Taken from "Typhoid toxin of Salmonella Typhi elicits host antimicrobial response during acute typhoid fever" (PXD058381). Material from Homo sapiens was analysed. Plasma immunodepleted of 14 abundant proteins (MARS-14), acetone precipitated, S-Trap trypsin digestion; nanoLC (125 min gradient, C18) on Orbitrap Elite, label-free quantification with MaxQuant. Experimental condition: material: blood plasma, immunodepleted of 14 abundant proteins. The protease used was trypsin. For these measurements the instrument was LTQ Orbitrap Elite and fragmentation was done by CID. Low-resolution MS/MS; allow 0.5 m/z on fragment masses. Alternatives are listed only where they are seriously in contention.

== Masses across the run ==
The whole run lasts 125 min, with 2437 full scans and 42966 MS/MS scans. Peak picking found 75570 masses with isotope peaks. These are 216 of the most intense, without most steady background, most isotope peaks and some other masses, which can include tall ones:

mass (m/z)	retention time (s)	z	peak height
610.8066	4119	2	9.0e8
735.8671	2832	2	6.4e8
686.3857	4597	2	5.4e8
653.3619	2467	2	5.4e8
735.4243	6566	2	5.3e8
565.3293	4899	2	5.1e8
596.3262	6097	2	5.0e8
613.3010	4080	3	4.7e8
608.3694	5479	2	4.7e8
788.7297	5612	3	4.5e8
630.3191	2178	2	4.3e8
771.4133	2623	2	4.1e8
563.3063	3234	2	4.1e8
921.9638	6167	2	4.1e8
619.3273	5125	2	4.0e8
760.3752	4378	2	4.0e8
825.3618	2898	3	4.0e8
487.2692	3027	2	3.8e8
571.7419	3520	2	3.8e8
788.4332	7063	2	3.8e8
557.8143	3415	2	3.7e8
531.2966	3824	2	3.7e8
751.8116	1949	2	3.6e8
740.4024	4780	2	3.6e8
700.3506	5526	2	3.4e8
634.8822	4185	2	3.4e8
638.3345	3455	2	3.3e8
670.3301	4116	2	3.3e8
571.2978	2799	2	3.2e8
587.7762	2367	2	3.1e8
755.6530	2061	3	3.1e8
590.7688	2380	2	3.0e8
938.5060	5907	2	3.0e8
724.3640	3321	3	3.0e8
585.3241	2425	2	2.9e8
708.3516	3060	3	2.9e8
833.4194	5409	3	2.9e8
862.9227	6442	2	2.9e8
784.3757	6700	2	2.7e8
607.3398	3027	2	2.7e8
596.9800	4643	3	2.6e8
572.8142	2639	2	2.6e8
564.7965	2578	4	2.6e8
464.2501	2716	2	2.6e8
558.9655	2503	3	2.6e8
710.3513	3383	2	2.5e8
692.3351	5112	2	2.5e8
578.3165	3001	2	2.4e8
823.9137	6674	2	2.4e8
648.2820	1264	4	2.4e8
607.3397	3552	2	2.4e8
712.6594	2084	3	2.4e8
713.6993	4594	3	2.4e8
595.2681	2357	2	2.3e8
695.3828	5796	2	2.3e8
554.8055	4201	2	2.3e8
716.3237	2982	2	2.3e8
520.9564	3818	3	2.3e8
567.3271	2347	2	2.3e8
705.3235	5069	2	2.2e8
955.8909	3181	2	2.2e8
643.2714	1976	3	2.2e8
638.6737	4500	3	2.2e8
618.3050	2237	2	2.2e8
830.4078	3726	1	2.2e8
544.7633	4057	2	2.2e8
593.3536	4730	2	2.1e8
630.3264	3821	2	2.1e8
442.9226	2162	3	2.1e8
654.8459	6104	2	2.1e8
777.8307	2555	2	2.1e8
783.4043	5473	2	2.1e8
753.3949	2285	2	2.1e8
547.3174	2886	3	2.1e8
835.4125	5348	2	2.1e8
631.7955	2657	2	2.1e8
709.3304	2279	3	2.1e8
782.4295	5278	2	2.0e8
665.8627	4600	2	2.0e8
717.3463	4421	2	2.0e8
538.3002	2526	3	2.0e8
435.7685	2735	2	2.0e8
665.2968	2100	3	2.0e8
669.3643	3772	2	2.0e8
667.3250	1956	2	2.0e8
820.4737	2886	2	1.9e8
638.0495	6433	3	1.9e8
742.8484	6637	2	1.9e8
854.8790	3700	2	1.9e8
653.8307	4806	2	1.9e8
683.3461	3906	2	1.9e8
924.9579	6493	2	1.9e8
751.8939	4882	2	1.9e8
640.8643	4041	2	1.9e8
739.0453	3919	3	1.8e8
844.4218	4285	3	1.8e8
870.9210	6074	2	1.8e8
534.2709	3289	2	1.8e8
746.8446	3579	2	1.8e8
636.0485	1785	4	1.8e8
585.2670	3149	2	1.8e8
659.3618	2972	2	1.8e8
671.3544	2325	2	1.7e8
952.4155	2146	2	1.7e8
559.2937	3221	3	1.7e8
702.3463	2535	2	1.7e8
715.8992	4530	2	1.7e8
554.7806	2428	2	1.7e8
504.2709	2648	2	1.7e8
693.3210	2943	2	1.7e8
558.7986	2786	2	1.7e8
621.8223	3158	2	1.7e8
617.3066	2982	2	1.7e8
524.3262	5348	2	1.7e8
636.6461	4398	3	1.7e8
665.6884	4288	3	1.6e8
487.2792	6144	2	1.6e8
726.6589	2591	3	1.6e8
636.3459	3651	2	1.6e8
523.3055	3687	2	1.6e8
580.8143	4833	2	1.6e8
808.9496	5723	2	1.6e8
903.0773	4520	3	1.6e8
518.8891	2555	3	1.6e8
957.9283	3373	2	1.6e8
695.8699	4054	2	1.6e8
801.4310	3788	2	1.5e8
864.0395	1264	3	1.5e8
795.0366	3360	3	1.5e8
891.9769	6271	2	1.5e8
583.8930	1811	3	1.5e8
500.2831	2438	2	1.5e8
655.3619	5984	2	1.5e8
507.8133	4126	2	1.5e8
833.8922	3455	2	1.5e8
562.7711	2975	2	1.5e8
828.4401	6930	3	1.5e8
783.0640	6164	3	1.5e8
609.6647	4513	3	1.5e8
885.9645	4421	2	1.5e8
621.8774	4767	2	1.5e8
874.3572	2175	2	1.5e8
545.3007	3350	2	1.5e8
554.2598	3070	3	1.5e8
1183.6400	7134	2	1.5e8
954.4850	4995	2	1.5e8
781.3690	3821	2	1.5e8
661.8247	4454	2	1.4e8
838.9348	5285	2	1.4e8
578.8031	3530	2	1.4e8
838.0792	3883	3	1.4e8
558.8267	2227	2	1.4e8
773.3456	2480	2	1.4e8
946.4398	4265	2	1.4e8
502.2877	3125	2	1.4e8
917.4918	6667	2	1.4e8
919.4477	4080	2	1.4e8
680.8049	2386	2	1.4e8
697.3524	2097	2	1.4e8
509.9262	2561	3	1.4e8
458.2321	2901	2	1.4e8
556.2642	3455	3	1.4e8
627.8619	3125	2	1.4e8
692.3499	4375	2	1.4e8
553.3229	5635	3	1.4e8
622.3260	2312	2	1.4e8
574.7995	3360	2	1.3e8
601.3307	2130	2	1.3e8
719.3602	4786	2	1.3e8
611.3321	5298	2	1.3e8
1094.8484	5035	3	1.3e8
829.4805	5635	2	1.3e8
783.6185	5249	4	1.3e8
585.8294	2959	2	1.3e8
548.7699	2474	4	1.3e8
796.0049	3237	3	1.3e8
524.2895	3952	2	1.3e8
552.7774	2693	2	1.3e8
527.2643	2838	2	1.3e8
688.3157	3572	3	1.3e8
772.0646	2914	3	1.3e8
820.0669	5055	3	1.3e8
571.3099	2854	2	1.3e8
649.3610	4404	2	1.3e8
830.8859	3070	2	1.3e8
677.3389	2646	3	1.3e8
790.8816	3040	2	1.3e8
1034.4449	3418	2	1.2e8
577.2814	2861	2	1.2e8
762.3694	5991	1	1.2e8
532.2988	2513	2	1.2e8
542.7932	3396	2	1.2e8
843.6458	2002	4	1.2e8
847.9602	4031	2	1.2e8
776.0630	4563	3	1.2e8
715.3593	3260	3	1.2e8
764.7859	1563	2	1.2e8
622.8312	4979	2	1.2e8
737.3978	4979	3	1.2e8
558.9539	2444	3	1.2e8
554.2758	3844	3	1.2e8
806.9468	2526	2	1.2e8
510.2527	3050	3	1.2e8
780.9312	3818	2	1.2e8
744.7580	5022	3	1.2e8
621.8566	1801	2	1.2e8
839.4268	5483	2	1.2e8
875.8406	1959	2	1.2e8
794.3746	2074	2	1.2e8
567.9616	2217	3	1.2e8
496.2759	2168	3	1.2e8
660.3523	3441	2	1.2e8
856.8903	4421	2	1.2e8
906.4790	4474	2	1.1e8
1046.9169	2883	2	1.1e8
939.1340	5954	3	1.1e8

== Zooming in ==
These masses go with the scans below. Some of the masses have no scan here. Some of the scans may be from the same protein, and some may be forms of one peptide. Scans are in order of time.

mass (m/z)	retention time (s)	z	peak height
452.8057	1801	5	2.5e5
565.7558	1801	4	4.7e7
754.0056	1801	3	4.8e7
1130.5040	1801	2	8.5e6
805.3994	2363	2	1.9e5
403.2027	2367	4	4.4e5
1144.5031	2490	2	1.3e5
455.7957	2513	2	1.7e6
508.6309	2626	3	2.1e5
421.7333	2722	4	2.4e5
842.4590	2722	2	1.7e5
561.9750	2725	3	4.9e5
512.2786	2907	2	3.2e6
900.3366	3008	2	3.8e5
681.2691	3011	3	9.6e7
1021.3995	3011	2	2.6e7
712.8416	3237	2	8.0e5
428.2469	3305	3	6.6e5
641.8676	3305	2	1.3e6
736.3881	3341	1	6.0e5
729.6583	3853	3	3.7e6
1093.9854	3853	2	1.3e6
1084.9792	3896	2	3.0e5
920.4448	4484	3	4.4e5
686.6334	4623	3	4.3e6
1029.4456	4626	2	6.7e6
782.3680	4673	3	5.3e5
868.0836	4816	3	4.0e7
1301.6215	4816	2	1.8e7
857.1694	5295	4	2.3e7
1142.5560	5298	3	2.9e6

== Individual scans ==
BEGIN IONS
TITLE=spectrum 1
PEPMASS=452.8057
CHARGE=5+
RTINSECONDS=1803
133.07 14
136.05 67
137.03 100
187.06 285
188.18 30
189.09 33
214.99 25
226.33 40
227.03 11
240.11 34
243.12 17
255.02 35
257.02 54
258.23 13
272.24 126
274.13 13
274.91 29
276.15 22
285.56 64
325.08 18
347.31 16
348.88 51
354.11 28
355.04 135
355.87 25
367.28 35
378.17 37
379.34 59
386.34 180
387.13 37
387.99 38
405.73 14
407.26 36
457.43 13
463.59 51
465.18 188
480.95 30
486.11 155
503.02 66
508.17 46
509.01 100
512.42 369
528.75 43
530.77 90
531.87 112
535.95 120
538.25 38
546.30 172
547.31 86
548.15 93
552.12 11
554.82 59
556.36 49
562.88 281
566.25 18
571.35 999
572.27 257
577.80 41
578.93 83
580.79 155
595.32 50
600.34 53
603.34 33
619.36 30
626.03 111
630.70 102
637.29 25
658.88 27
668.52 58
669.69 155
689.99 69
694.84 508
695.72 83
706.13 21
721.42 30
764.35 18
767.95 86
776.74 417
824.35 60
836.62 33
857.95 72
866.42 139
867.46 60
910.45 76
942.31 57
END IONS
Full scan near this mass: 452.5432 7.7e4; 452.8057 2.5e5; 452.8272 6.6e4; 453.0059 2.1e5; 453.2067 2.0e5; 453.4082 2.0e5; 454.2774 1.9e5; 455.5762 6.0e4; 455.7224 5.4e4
ID: TKEEYGHSEVVEYYC[+57.0215]NPR - confident, 99%
Protein: Complement factor H (CFH, P08603)
Labelled peaks:
136.05	Imm-Y
272.24	y(2)+
386.34	y(3)+
546.30	y(4)+
580.79	b(10)++
600.34	y(9)++
626.03	b(15)+++
630.70	b(11)++
694.84	b(12)++
776.74	b(13)++ or y(12)++
857.95	b(14)++

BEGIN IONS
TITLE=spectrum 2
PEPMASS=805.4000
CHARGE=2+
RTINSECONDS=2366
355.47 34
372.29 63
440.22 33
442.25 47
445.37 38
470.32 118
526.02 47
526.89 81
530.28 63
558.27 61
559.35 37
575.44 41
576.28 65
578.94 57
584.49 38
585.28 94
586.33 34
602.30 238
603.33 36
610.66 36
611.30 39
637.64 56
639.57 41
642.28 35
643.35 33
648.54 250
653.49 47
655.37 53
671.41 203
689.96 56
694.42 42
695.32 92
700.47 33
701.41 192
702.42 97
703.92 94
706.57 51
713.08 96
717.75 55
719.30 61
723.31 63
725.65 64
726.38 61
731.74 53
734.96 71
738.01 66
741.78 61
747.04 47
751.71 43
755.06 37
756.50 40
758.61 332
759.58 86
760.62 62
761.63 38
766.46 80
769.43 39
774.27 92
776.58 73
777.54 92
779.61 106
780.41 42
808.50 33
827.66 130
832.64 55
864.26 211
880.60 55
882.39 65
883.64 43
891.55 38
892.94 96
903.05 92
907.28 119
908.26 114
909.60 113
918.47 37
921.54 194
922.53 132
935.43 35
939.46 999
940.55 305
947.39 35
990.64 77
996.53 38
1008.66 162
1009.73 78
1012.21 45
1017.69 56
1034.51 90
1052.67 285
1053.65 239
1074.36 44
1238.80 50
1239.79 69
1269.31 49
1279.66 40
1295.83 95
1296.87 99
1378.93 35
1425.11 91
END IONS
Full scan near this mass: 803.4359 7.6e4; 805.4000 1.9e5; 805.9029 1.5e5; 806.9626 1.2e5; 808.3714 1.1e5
ID: GKEGWIHTVC[+57.0215]IN[-17.0265]GR - leaning, 70%
Protein: Complement factor H (CFH, P08603), if the peptide is right
Labelled peaks:
372.29	b(4)+
442.25	y(4)+
470.32	y(8)++
526.89	y(9)++
530.28	a(5)+
558.27	b(5)+
602.30	y(5)+
603.33	y(5)+ isotope
648.54	y(11)++
653.49	b(6)-H2O+
671.41	b(6)+
701.41	y(6)+
702.42	y(6)+ isotope
703.92	y(12)-H2O++
713.08	y(12)++
808.50	b(7)+
891.55	b(8)-H2O+
909.60	b(8)+
921.54	y(8)-H2O+
939.46	y(8)+
940.55	y(8)+ isotope
990.64	b(9)-H2O+
1008.66	b(9)+
1009.73	b(9)+ isotope
1052.67	y(9)+
1053.65	y(9)+ isotope
1238.80	y(10)+
1295.83	y(11)+

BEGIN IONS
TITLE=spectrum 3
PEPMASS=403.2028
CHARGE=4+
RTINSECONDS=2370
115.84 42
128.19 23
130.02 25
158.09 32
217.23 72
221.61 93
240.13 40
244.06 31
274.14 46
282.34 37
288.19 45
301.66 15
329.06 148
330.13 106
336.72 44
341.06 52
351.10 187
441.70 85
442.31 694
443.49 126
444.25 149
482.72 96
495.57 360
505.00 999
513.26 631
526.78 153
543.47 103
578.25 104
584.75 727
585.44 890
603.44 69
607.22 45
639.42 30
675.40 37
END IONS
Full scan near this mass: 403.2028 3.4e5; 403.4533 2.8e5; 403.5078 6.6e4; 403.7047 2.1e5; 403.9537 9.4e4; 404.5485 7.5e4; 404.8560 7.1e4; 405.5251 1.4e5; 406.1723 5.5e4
ID: GKEGWIHTVC[+57.0215]IN[-17.0265]GR - doubtful, 35%
Protein: Complement factor H (CFH, P08603), if the peptide is right
Labelled peaks:
221.61	y(4)++
329.06	y(3)+
351.10	y(6)++
442.31	y(4)+
443.49	y(4)+ isotope
505.00	b(9)++
526.78	y(9)++
584.75	b(10)++
639.42	y(11)-H2O++

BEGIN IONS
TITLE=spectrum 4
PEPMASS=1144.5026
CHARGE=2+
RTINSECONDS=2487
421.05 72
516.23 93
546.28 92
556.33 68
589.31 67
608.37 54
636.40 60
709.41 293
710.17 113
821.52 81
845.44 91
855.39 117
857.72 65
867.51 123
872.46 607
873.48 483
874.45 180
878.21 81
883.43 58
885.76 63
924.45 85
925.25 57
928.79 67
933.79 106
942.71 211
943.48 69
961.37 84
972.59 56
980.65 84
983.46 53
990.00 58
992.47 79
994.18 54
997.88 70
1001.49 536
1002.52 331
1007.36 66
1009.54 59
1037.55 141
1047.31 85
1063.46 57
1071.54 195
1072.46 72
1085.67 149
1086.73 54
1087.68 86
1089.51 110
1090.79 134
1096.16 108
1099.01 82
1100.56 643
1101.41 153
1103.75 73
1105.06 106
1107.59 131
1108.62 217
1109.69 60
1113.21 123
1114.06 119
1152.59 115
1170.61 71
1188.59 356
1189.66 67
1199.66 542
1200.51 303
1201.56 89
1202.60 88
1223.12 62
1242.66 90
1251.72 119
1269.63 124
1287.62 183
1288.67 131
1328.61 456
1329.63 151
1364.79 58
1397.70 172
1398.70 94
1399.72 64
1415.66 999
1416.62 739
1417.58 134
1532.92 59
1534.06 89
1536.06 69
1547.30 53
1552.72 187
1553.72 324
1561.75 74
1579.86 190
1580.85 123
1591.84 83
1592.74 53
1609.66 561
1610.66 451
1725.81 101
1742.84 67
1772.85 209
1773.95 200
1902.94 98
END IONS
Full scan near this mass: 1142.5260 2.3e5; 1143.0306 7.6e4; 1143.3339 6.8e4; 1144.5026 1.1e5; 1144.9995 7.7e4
ID: [+27.9949]-TKEEYGHSEVVEYYC[+57.0215]NPR - tentative, 55%; TK[+27.9949]EEYGHSEVVEYYC[+57.0215]NPR - doubtful, 25%
Protein: Complement factor H (CFH, P08603), if the peptide is right
Labelled peaks (top candidate):
516.23	b(4)+
546.28	y(4)+
709.41	y(5)+
845.44	a(7)+
855.39	b(7)-H2O+ or y(6)-NH3+
872.46	y(6)+
983.46	y(7)-H2O+
1001.49	y(7)+
1002.52	y(7)+ isotope
1071.54	b(9)-H2O+
1089.51	b(9)+
1100.56	y(8)+
1101.41	y(8)+ isotope
1170.61	b(10)-H2O+
1188.59	b(10)+
1189.66	b(10)+ isotope
1199.66	y(9)+
1200.51	y(9)+ isotope
1269.63	b(11)-H2O+
1287.62	b(11)+
1288.67	b(11)+ isotope
1328.61	y(10)+
1329.63	y(10)+ isotope
1397.70	y(11)-H2O+
1415.66	y(11)+
1552.72	y(12)+
1561.75	b(13)-H2O+
1579.86	b(13)+
1580.85	b(13)+ isotope
1591.84	y(13)-H2O+
1609.66	y(13)+
1610.66	y(13)+ isotope
1725.81	b(14)-NH3+
1742.84	b(14)+
1772.85	y(14)+
1773.95	y(14)+ isotope
1902.94	b(15)+

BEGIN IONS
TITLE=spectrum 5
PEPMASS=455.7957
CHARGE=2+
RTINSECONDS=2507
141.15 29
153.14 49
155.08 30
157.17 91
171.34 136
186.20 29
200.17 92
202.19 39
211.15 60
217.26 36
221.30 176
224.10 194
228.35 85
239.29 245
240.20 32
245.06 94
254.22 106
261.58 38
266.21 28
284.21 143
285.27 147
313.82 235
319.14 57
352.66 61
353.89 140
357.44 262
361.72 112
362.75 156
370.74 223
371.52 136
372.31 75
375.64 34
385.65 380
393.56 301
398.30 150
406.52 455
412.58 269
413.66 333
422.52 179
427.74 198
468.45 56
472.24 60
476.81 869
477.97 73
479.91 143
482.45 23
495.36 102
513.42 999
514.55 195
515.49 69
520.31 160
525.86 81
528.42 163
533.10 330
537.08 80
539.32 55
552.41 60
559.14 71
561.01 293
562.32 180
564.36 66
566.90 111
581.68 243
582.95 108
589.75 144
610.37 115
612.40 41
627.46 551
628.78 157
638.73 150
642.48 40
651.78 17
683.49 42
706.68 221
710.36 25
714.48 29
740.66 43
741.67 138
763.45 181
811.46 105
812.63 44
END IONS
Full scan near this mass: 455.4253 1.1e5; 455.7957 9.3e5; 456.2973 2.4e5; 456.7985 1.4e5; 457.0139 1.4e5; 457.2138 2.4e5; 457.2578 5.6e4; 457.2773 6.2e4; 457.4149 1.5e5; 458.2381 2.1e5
ID: VALNPLRK - fairly confident, 95%
Protein: Complement factor H (CFH, P08603)
Labelled peaks:
153.14	b(2)-H2O+
266.21	b(3)-H2O+
284.21	b(3)+
285.27	y(2)-H2O+
370.74	y(6)++
398.30	b(4)+ or y(3)-H2O+
406.52	y(7)++
495.36	b(5)+
513.42	y(4)+
514.55	y(4)+ isotope
610.37	y(5)-NH3+
627.46	y(5)+
811.46	y(7)+
812.63	y(7)+ isotope

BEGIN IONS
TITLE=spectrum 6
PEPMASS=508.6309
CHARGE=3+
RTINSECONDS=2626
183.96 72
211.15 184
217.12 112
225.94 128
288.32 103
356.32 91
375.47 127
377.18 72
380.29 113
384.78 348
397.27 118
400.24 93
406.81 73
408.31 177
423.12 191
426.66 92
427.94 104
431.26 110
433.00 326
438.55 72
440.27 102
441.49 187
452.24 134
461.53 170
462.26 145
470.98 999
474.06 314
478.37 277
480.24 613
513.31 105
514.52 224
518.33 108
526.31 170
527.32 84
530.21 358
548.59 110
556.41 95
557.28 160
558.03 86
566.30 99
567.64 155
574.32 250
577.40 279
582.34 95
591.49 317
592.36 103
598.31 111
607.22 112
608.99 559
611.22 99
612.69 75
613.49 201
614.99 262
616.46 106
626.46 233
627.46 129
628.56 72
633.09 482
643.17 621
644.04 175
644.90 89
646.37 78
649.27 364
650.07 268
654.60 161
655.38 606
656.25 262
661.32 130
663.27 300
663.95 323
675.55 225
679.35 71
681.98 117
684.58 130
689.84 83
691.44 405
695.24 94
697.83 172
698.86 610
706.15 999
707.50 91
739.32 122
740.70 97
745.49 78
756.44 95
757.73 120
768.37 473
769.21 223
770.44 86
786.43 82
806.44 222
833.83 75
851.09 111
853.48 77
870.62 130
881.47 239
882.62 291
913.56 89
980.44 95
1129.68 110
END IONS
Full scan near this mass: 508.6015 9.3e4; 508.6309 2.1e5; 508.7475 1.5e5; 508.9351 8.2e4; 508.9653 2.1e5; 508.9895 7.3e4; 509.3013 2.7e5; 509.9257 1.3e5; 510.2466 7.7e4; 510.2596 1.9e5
ID: KSSNLIILEEHLK - confident, 99%
Protein: Complement factor H (CFH, P08603)
Labelled peaks:
384.78	y(6)++
397.27	y(3)+
441.49	y(7)++
526.31	y(4)+
530.21	b(5)+
611.22	y(10)++
633.09	b(11)++
643.17	b(6)+
644.04	b(6)+ isotope
655.38	y(5)+
656.25	y(5)+ isotope
698.86	y(12)++
756.44	b(7)+
768.37	y(6)+
769.21	y(6)+ isotope
881.47	y(7)+

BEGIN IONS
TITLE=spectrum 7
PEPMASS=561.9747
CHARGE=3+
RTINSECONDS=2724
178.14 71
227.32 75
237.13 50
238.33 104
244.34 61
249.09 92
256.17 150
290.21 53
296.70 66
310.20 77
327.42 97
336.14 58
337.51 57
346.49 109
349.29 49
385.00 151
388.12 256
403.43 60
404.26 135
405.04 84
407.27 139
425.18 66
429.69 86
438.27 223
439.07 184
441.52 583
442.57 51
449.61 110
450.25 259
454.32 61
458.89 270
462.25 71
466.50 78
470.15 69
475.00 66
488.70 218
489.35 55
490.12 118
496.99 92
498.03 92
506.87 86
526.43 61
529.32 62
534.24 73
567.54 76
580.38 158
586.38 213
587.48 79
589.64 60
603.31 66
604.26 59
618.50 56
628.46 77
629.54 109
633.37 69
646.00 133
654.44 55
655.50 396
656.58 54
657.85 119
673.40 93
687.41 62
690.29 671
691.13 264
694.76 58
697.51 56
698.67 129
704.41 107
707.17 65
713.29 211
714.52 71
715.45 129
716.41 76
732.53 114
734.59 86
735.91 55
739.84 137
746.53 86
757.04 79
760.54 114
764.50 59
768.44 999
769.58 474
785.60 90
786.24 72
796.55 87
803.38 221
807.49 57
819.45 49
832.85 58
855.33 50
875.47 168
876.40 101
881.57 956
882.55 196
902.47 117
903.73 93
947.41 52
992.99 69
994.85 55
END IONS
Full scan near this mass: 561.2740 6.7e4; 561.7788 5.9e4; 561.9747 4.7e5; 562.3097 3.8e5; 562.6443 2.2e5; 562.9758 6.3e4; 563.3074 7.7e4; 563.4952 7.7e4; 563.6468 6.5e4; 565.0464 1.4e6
Against scan 6, this peptide measures about 160.03 Da heavier. The peaks in common include scan 6's y(4)+, y(6)+, y(7)+, y(7)++ and y(12)++. Moved by the same mass: that scan's b(5)+ to 690.29 (b(6)+ here), b(6)+ to 803.38 (b(7)+ here).
ID: C[+57.0215]KSSNLIILEEHLK - confident, 99%
Protein: Complement factor H (CFH, P08603)
Labelled peaks:
441.52	y(7)++
458.89	b(8)++
526.43	y(4)+
690.29	b(6)+
691.13	b(6)+ isotope
698.67	y(12)++
760.54	b(13)-H2O++
768.44	y(6)+
803.38	b(7)+
881.57	y(7)+
882.55	y(7)+ isotope

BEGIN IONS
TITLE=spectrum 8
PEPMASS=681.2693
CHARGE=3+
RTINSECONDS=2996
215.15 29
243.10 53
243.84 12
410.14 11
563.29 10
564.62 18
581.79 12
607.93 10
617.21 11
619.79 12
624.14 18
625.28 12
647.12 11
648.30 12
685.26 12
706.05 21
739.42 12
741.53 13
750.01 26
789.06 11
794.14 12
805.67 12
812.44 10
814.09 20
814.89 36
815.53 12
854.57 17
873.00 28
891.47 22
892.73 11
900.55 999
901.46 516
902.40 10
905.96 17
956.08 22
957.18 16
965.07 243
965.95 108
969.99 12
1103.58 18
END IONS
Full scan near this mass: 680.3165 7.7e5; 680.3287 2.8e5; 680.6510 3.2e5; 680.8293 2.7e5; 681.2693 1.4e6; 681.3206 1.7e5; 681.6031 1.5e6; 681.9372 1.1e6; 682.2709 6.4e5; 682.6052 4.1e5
ID: IEGDEEMHC[+57.0215]SDDGFWSK - confident, 99%
Protein: Complement factor H (CFH, P08603)
Labelled peaks:
215.15	a(2)+
243.10	b(2)+
750.01	y(12)++
814.09	y(13)++
891.47	y(15)-H2O++
900.55	y(15)++
956.08	y(16)-H2O++
965.07	y(16)++

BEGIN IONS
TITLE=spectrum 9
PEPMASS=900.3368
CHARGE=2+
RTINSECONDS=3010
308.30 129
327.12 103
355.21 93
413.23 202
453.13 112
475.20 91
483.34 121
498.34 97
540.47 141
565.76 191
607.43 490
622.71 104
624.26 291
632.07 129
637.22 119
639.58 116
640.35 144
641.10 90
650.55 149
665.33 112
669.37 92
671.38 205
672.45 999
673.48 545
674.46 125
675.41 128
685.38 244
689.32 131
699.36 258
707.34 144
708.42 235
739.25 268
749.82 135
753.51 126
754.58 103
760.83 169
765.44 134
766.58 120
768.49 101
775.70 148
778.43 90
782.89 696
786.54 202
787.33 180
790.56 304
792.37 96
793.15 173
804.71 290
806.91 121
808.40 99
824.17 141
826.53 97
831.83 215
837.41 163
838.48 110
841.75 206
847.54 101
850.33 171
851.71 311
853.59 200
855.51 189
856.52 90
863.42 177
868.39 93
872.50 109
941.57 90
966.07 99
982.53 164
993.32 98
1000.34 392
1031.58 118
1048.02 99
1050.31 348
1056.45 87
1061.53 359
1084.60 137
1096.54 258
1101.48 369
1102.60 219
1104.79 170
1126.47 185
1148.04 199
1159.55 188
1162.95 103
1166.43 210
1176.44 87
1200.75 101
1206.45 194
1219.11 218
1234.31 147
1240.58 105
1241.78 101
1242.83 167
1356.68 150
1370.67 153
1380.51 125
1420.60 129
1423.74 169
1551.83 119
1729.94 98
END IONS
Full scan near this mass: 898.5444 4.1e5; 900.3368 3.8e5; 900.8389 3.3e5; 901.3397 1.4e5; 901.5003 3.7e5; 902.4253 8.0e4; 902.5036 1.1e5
ID: GDEEMHC[+57.0215]SDDGFWSK - leaning, 80%
Protein: Complement factor H (CFH, P08603), if the peptide is right
Labelled peaks:
413.23	b(4)-H2O+
607.43	y(5)-NH3+
624.26	y(5)+
671.38	a(6)+
685.38	y(11)++
699.36	b(6)+
739.25	y(6)+
749.82	y(12)++
837.41	y(7)-NH3+
838.48	y(7)-NH3+ isotope
941.57	y(8)+
1061.53	b(9)+
1101.48	y(9)+
1102.60	y(9)+ isotope
1176.44	b(10)+
1380.51	b(12)+

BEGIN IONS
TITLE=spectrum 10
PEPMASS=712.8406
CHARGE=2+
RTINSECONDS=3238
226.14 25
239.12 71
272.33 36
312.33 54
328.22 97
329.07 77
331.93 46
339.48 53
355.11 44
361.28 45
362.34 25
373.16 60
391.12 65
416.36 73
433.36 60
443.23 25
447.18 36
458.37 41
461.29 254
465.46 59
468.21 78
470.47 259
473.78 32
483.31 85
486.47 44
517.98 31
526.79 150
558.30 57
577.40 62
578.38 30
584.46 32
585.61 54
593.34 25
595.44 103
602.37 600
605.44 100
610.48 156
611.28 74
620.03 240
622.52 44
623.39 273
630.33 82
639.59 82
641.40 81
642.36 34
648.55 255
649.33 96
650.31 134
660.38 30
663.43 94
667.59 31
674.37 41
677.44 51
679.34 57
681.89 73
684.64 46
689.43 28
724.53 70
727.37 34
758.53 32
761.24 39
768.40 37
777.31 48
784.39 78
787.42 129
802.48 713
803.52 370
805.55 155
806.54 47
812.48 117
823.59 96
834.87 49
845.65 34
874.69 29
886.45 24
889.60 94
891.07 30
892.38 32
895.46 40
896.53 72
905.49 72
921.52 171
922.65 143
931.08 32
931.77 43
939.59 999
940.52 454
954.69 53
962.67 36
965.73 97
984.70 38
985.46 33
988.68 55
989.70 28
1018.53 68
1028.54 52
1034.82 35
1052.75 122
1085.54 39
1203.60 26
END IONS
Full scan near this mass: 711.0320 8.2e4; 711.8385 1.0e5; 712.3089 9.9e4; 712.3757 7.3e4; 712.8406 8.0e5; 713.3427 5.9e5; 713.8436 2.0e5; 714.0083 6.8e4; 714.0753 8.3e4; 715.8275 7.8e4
ID: EGWIHTVC[+57.0215]IN[-17.0265]GR - leaning, 75%
Protein: Complement factor H (CFH, P08603), if the peptide is right
Labelled peaks:
373.16	b(3)+
458.37	a(4)+
461.29	y(8)-H2O++
470.47	y(8)++
486.47	b(4)+
526.79	y(9)++
595.44	a(5)+
602.37	y(5)+
605.44	b(5)-H2O+
620.03	y(10)++
623.39	b(5)+
639.59	y(11)-H2O++
648.55	y(11)++
724.53	b(6)+
802.48	y(7)+
803.52	y(7)+ isotope
805.55	b(7)-H2O+
806.54	b(7)-H2O+ isotope
823.59	b(7)+
921.52	y(8)-H2O+
939.59	y(8)+
940.52	y(8)+ isotope
1052.75	y(9)+

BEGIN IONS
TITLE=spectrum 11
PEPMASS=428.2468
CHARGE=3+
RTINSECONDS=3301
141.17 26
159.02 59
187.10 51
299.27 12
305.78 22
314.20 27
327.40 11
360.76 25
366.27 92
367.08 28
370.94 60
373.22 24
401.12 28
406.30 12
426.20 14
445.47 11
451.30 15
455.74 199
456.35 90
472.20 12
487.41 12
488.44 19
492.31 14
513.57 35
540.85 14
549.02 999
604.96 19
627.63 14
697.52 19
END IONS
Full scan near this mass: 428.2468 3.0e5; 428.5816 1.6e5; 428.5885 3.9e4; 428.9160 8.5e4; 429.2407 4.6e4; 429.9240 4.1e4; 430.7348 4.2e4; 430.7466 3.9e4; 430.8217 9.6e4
ID: GEWVALNPLRK - confident, 99%
Protein: Complement factor H (CFH, P08603)
Labelled peaks:
187.10	b(2)+
314.20	y(5)++
366.27	y(9)+++
370.94	y(6)++
373.22	b(3)+
455.74	y(8)++
513.57	y(4)+
549.02	y(9)++

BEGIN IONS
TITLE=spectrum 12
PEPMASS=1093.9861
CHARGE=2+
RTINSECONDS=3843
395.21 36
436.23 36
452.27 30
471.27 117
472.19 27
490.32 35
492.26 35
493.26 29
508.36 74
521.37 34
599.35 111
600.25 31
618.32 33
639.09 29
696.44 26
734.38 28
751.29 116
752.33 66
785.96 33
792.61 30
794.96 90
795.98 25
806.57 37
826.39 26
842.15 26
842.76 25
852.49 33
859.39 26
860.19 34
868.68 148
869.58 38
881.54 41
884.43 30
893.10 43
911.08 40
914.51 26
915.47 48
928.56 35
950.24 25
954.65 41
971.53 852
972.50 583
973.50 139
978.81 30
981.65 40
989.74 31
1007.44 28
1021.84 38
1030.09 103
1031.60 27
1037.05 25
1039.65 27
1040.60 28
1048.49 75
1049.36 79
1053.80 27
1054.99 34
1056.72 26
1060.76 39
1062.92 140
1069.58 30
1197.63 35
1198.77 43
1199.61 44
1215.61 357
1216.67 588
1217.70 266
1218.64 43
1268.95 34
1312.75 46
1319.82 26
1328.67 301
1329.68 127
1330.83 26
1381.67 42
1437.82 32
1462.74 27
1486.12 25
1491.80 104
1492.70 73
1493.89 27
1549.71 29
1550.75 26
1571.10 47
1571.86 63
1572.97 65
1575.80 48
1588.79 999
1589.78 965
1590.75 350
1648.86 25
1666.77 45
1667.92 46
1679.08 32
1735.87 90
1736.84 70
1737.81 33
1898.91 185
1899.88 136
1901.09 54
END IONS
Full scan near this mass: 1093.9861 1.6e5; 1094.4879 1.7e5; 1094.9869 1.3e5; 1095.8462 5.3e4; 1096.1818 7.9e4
ID: KC[+57.0215]YFPYLEN[+0.9840]GYNQNYGR - confident, 99%
Protein: Complement factor H (CFH, P08603) (or a close relative)
Labelled peaks:
395.21	y(3)+
452.27	b(3)+
492.26	y(4)-NH3+
599.35	b(4)+
600.25	b(4)+ isotope
696.44	b(5)+
734.38	y(6)-NH3+
751.29	y(6)+
752.33	y(6)+ isotope
794.96	y(13)++
859.39	b(6)+
868.68	y(14)++
914.51	y(7)+
971.53	y(8)+
1030.09	y(16)++
1069.58	y(9)-NH3+
1197.63	y(10)-H2O+
1199.61	b(9)-NH3+
1215.61	y(10)+
1216.67	b(9)+
1217.70	b(9)+ isotope
1328.67	y(11)+
1329.68	y(11)+ isotope
1491.80	y(12)+
1492.70	y(12)+ isotope
1550.75	b(12)+
1588.79	y(13)+
1589.78	y(13)+ isotope
1735.87	y(14)+
1736.84	y(14)+ isotope
1898.91	y(15)+
1899.88	y(15)+ isotope

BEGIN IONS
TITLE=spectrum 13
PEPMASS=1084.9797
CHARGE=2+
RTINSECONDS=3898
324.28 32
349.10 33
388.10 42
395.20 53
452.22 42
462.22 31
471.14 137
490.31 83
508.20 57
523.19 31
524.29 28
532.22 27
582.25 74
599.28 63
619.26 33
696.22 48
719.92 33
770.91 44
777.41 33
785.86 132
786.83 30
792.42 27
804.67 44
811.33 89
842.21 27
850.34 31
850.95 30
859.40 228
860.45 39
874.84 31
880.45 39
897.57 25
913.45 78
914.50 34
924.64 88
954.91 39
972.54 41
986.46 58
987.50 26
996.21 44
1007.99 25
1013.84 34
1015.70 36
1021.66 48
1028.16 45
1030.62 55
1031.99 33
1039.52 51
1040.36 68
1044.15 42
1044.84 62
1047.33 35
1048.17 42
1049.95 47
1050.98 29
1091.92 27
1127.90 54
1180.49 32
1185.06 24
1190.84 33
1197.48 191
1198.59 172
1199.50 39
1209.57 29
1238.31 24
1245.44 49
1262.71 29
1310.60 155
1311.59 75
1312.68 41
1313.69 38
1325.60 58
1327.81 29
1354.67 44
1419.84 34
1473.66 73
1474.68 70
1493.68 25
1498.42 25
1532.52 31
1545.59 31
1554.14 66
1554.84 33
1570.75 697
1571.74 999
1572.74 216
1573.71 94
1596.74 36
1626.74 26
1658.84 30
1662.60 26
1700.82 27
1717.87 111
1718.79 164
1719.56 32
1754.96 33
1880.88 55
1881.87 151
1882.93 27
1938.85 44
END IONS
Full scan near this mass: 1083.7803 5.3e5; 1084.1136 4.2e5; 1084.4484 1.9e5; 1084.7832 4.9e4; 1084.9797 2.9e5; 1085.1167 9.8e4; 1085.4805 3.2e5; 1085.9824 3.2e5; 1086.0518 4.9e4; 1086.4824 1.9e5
Relative to scan 12, the neutral mass is about 18.01 Da lighter. The peaks in common include that scan's b(3)+, b(4)+, b(6)+ and y(3)+. Moved by the same mass: that scan's b(9)+ to 1198.59, y(10)+ to 1197.48, y(11)+ to 1310.60, y(12)+ to 1473.66, y(13)+ to 1570.75.
ID: KC[+57.0215]YFPYLEN[-17.0265]GYNQNYGR - tentative, 60%; KC[+57.0215]YFPYLENGYN[-17.0265]QNYGR - doubtful, 10%
Protein: Complement factor H (CFH, P08603) (or a close relative), if the peptide is right
Labelled peaks (top candidate):
395.20	y(3)+
452.22	b(3)+
582.25	b(4)-NH3+
599.28	b(4)+
785.86	y(13)++
859.40	b(6)+
860.45	b(6)+ isotope
972.54	b(7)+
1197.48	y(10)+
1198.59	b(9)+
1199.50	b(9)+ isotope
1310.60	y(11)+
1311.59	y(11)+ isotope
1473.66	y(12)+
1474.68	y(12)+ isotope
1570.75	y(13)+
1700.82	y(14)-NH3+
1717.87	y(14)+
1880.88	y(15)+

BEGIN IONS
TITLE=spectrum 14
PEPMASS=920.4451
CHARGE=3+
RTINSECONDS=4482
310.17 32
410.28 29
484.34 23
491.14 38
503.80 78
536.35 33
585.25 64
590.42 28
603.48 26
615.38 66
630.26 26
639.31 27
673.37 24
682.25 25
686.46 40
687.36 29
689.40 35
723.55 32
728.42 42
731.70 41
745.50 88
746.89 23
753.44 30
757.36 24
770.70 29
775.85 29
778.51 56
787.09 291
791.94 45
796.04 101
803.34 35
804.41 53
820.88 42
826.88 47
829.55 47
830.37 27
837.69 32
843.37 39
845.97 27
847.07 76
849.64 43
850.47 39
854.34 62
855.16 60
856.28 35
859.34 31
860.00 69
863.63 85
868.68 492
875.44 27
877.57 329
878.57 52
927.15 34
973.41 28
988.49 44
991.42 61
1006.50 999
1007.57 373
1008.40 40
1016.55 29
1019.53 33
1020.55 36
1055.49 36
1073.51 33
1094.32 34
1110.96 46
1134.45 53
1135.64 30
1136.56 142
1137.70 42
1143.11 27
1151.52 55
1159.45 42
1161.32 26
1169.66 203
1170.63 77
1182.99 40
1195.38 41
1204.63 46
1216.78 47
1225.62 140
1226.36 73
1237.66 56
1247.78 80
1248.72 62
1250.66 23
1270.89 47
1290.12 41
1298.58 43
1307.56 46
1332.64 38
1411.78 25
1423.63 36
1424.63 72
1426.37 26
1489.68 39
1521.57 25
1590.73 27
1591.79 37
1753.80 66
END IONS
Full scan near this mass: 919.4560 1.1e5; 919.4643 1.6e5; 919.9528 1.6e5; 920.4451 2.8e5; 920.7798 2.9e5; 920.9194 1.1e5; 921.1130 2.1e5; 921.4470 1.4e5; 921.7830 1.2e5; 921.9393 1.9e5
ID: RN[+0.9840]TEILTGSWSDQTYPEGTQAIYK - fairly confident, 90%
Protein: Complement factor H (CFH, P08603)
Labelled peaks:
310.17	y(2)+
615.38	b(5)+
723.55	y(6)+
728.42	b(6)+
745.50	b(13)++
757.36	y(13)++
787.09	b(14)-H2O++
796.04	b(14)++
829.55	b(7)+
830.37	b(7)+ isotope
868.68	b(15)-H2O++
877.57	b(15)++
973.41	b(9)+
988.49	y(9)-H2O+
1006.50	y(9)+
1007.57	y(9)+ isotope
1016.55	y(18)++
1169.66	y(10)+
1170.63	y(10)+ isotope
1225.62	b(22)++
1489.68	b(13)+
1590.73	b(14)+
1753.80	b(15)+

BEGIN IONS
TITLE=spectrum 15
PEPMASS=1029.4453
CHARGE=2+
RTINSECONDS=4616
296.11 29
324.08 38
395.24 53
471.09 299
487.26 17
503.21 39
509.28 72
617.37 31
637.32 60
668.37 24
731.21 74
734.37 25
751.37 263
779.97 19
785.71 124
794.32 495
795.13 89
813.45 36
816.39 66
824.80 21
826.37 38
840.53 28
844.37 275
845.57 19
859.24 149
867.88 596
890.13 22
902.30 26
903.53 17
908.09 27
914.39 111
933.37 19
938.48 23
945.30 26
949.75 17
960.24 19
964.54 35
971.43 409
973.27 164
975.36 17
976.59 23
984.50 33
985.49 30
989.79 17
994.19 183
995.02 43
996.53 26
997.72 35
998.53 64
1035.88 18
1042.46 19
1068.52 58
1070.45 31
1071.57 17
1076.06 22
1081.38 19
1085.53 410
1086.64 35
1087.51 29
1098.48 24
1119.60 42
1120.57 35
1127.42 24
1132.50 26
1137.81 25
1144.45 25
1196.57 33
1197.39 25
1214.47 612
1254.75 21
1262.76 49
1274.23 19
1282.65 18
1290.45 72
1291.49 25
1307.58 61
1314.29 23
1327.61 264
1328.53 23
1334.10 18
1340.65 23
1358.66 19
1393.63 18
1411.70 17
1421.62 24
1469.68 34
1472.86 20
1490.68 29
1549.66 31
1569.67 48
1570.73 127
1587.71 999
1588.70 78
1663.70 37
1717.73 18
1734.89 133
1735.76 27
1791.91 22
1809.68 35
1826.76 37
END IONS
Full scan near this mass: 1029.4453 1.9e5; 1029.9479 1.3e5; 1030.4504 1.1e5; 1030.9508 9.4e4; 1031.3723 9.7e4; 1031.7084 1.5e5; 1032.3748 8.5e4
Compared with scan 12, the neutral mass is about 129.08 Da lighter. The peaks in common include scan 12's y(3)+, y(6)+, y(7)+ and y(8)+. Shifted by that mass: that scan's b(12)+ to 1421.62 (b(11)+ here).
ID: C[+57.0215]YFPYLENGYNQNYGR - confident, 99%
Protein: Complement factor H (CFH, P08603) (or a close relative)
Labelled peaks:
296.11	a(2)+
324.08	b(2)+
395.24	y(3)+
471.09	b(3)+
509.28	y(4)+
637.32	y(5)+
731.21	b(5)+
734.37	y(6)-NH3+
751.37	y(6)+
794.32	y(13)++
816.39	a(6)+
826.37	b(6)-H2O+
844.37	b(6)+
867.88	y(14)++
914.39	y(7)+
971.43	y(8)+
973.27	b(7)+
1068.52	y(9)-NH3+
1070.45	b(8)-NH3+
1071.57	b(8)-NH3+ isotope
1085.53	y(9)+
1086.64	y(9)+ isotope
1127.42	b(9)-NH3+
1144.45	b(9)+
1196.57	y(10)-H2O+
1214.47	y(10)+
1290.45	b(10)-NH3+
1291.49	b(10)-NH3+ isotope
1307.58	b(10)+
1327.61	y(11)+
1328.53	y(11)+ isotope
1421.62	b(11)+
1490.68	y(12)+
1549.66	b(12)+
1569.67	y(13)-H2O+
1570.73	y(13)-NH3+
1587.71	y(13)+
1588.70	y(13)+ isotope
1663.70	b(13)+
1734.89	y(14)+
1735.76	y(14)+ isotope
1809.68	b(14)-NH3+
1826.76	b(14)+

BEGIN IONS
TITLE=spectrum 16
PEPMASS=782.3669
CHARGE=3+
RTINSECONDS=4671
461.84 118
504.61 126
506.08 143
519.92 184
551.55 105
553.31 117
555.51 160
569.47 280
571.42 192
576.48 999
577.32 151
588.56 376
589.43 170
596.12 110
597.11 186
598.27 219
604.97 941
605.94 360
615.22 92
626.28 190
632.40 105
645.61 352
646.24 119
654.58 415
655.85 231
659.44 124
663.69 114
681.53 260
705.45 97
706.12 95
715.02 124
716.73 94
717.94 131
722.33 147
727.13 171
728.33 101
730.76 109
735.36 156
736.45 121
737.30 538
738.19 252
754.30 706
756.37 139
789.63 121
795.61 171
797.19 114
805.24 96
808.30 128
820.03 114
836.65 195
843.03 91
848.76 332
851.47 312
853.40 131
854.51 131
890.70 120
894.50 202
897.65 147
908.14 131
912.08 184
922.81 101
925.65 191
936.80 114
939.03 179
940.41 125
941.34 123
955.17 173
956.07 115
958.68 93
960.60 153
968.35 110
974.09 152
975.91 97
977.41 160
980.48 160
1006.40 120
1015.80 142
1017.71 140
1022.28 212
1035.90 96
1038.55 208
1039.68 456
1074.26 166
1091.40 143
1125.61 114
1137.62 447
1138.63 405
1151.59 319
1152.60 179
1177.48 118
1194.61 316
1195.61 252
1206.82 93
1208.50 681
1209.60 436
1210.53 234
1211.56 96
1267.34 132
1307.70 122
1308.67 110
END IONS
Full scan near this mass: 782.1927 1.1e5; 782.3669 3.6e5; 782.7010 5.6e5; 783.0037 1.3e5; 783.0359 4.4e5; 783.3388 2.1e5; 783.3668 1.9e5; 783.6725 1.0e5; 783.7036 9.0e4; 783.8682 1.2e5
ID: FSC[+57.0215]KPGFTIVGPNSVQC[+57.0215]YHF - confident, 99%
Protein: Complement factor H (CFH, P08603)
Labelled peaks:
519.92	b(9)++
569.47	b(10)++
576.48	y(9)++
604.97	y(10)++
626.28	y(4)+
654.58	y(11)++
737.30	y(5)-NH3+
738.19	y(5)-NH3+ isotope
754.30	y(5)+
851.47	b(16)-H2O++
853.40	y(6)+
912.08	y(16)++
940.41	y(7)+
975.91	y(17)++
1022.28	b(18)++
1038.55	b(9)+
1137.62	b(10)+
1138.63	b(10)+ isotope
1151.59	y(9)+
1152.60	y(9)+ isotope
1194.61	b(11)+
1195.61	b(11)+ isotope
1208.50	y(10)+
1209.60	y(10)+ isotope

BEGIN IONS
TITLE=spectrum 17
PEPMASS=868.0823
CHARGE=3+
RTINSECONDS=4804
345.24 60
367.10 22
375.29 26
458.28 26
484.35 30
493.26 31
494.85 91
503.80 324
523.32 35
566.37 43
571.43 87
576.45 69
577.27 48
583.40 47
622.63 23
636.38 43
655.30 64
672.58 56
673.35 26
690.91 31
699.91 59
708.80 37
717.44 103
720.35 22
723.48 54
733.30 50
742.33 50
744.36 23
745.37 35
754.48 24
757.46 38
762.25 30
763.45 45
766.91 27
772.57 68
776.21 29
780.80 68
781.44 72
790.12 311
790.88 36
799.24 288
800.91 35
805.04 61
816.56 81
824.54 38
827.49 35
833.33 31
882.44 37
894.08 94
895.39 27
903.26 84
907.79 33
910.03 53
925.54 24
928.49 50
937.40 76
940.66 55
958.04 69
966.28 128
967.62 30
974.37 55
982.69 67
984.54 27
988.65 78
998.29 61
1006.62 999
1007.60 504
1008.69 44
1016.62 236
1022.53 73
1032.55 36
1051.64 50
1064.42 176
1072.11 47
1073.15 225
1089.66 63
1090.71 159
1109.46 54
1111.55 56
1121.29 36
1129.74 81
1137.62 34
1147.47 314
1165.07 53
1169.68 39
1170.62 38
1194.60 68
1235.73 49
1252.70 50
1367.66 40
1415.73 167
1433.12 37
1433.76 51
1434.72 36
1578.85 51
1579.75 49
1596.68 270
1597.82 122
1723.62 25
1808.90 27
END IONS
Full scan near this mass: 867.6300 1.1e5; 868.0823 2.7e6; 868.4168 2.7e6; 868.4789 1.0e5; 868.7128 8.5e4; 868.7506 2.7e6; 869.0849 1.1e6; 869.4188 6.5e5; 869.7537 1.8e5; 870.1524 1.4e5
Against scan 14, this peptide measures about 157.09 Da lighter. Recurring here: that scan's y(6)+, y(9)+, y(10)+, y(13)++ and y(18)++. Moved by the same mass: that scan's b(5)+ to 458.28 (b(4)+ here), b(6)+ to 571.43 (b(5)+ here), b(7)+ to 672.58 (b(6)+ here), b(9)+ to 816.56 (b(8)+ here), b(14)+ to 1433.76 (b(13)+ here).
ID: NTEILTGSWSDQTYPEGTQAIYK - confident, 99%
Protein: Complement factor H (CFH, P08603)
Labelled peaks:
345.24	b(3)+
458.28	b(4)+
503.80	y(9)++
571.43	b(5)+
672.58	b(6)+
699.91	y(12)++
717.44	b(13)++
723.48	y(6)+
757.46	y(13)++
790.12	b(14)-H2O++
799.24	b(14)++
816.56	b(8)+
894.08	y(15)++
903.26	b(16)-H2O++
940.66	b(17)++
966.28	y(17)++
984.54	b(9)-H2O+
988.65	y(9)-H2O+
1006.62	y(9)+
1007.60	y(9)+ isotope
1016.62	y(18)++
1064.42	y(19)-H2O++ or y(19)-NH3++
1073.15	y(19)++
1089.66	b(10)+
1090.71	b(20)++
1129.74	y(20)++
1147.47	b(21)++
1169.68	y(10)+
1415.73	b(13)-H2O+
1433.76	b(13)+
1434.72	b(13)+ isotope
1596.68	b(14)+
1597.82	b(14)+ isotope

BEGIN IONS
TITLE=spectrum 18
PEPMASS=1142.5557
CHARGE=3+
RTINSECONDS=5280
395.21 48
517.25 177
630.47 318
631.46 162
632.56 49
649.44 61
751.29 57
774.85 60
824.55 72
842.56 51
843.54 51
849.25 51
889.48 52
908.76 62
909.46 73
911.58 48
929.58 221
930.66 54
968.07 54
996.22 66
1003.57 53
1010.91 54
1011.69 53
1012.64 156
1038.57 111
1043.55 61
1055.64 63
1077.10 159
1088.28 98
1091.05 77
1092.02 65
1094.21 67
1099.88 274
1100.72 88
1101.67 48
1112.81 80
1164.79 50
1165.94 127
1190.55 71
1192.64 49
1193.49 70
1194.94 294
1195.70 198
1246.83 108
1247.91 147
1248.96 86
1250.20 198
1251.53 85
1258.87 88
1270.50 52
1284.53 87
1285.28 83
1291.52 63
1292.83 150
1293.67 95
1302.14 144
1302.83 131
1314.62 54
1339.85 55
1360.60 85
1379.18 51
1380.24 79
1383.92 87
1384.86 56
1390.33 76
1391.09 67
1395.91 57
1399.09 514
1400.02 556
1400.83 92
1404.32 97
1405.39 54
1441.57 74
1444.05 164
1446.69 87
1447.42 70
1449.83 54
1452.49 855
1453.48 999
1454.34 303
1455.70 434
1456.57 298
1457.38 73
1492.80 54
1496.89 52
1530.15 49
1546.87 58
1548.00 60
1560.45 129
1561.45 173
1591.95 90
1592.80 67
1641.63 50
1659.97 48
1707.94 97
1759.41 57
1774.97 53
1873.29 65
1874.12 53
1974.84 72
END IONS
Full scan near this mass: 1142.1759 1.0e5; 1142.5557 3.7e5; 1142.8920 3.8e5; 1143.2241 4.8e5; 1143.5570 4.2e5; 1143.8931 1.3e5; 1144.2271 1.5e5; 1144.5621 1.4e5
Compared with scan 16, the neutral mass is about 1080.57 Da heavier. The peaks in common include that scan's b(9)+. Shifted by that mass, divided by the ion's charge: scan 16's y(11)++ to 1194.94 (y(21)++ here), y(16)++ to 1452.49 (y(26)++ here).
ID: FSC[+57.0215]KPGFTIVGPNSVQC[+57.0215]YHFGLSPDLPIC[+57.0215]K - confident, 99%
Protein: Complement factor H (CFH, P08603)
Labelled peaks:
395.21	b(3)+
517.25	y(4)+
630.47	y(5)+
631.46	y(5)+ isotope
649.44	a(6)+
842.56	y(7)+
929.58	y(8)+
930.66	y(8)+ isotope
1038.57	b(9)+
1099.88	y(10)+
1100.72	y(10)+ isotope
1192.64	b(21)++
1194.94	y(21)++
1246.83	y(11)+
1251.53	y(22)++
1292.83	b(23)++ or y(23)-H2O++
1302.14	y(23)++
1383.92	y(12)+
1384.86	y(12)+ isotope
1399.09	b(25)++
1452.49	y(26)++
1492.80	b(14)+
1546.87	y(13)+
1548.00	y(13)+ isotope
1560.45	b(28)++
1591.95	b(15)+
1592.80	b(15)+ isotope

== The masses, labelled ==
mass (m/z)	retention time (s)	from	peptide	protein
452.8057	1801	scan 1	TKEEYGHSEVVEYYC[+57.0215]NPR	CFH
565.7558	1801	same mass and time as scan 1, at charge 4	TKEEYGHSEVVEYYC[+57.0215]NPR	CFH
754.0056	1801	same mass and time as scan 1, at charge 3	TKEEYGHSEVVEYYC[+57.0215]NPR	CFH
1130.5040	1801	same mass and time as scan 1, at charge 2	TKEEYGHSEVVEYYC[+57.0215]NPR	CFH
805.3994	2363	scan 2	GKEGWIHTVC[+57.0215]IN[-17.0265]GR (uncertain)	CFH, if the peptide is right
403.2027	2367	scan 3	GKEGWIHTVC[+57.0215]IN[-17.0265]GR (only a guess)	CFH, if the peptide is right
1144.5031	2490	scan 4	[+27.9949]-TKEEYGHSEVVEYYC[+57.0215]NPR (uncertain)	CFH, if the peptide is right
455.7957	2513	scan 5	VALNPLRK	CFH
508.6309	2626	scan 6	KSSNLIILEEHLK	CFH
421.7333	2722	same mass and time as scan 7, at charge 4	C[+57.0215]KSSNLIILEEHLK	CFH
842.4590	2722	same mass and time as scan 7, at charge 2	C[+57.0215]KSSNLIILEEHLK	CFH
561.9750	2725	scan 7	C[+57.0215]KSSNLIILEEHLK	CFH
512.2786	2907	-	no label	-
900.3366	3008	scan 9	GDEEMHC[+57.0215]SDDGFWSK (uncertain)	CFH, if the peptide is right
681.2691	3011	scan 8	IEGDEEMHC[+57.0215]SDDGFWSK	CFH
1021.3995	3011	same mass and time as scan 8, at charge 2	IEGDEEMHC[+57.0215]SDDGFWSK	CFH
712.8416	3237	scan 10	EGWIHTVC[+57.0215]IN[-17.0265]GR (uncertain)	CFH, if the peptide is right
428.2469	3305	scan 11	GEWVALNPLRK	CFH
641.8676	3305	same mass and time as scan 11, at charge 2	GEWVALNPLRK	CFH
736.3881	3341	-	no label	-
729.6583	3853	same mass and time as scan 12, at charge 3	KC[+57.0215]YFPYLEN[+0.9840]GYNQNYGR	CFH (or a close relative)
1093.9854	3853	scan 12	KC[+57.0215]YFPYLEN[+0.9840]GYNQNYGR	CFH (or a close relative)
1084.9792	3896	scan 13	KC[+57.0215]YFPYLEN[-17.0265]GYNQNYGR (uncertain)	CFH (or a close relative), if the peptide is right
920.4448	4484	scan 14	RN[+0.9840]TEILTGSWSDQTYPEGTQAIYK	CFH
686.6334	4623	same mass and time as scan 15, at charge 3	C[+57.0215]YFPYLENGYNQNYGR	CFH (or a close relative)
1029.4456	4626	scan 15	C[+57.0215]YFPYLENGYNQNYGR	CFH (or a close relative)
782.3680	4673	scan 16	FSC[+57.0215]KPGFTIVGPNSVQC[+57.0215]YHF	CFH
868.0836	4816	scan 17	NTEILTGSWSDQTYPEGTQAIYK	CFH
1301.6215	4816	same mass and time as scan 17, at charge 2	NTEILTGSWSDQTYPEGTQAIYK	CFH
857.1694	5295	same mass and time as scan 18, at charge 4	FSC[+57.0215]KPGFTIVGPNSVQC[+57.0215]YHFGLSPDLPIC[+57.0215]K	CFH
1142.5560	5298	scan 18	FSC[+57.0215]KPGFTIVGPNSVQC[+57.0215]YHFGLSPDLPIC[+57.0215]K	CFH

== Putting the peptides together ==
- Scans 1, 5, 6, 7, 8, 11, 12, 14, 15, 16, 17 and 18: 12 peptides of Complement factor H (CFH, P08603). These scans cover residues 28-51, 69-79, 184-200, 388-404, 595-624, 645-662 and 753-766 of its 1231 residues. 2 of the peptides could also come from a close relative. Scans 2, 3, 4, 9, 10 and 13 may belong here too.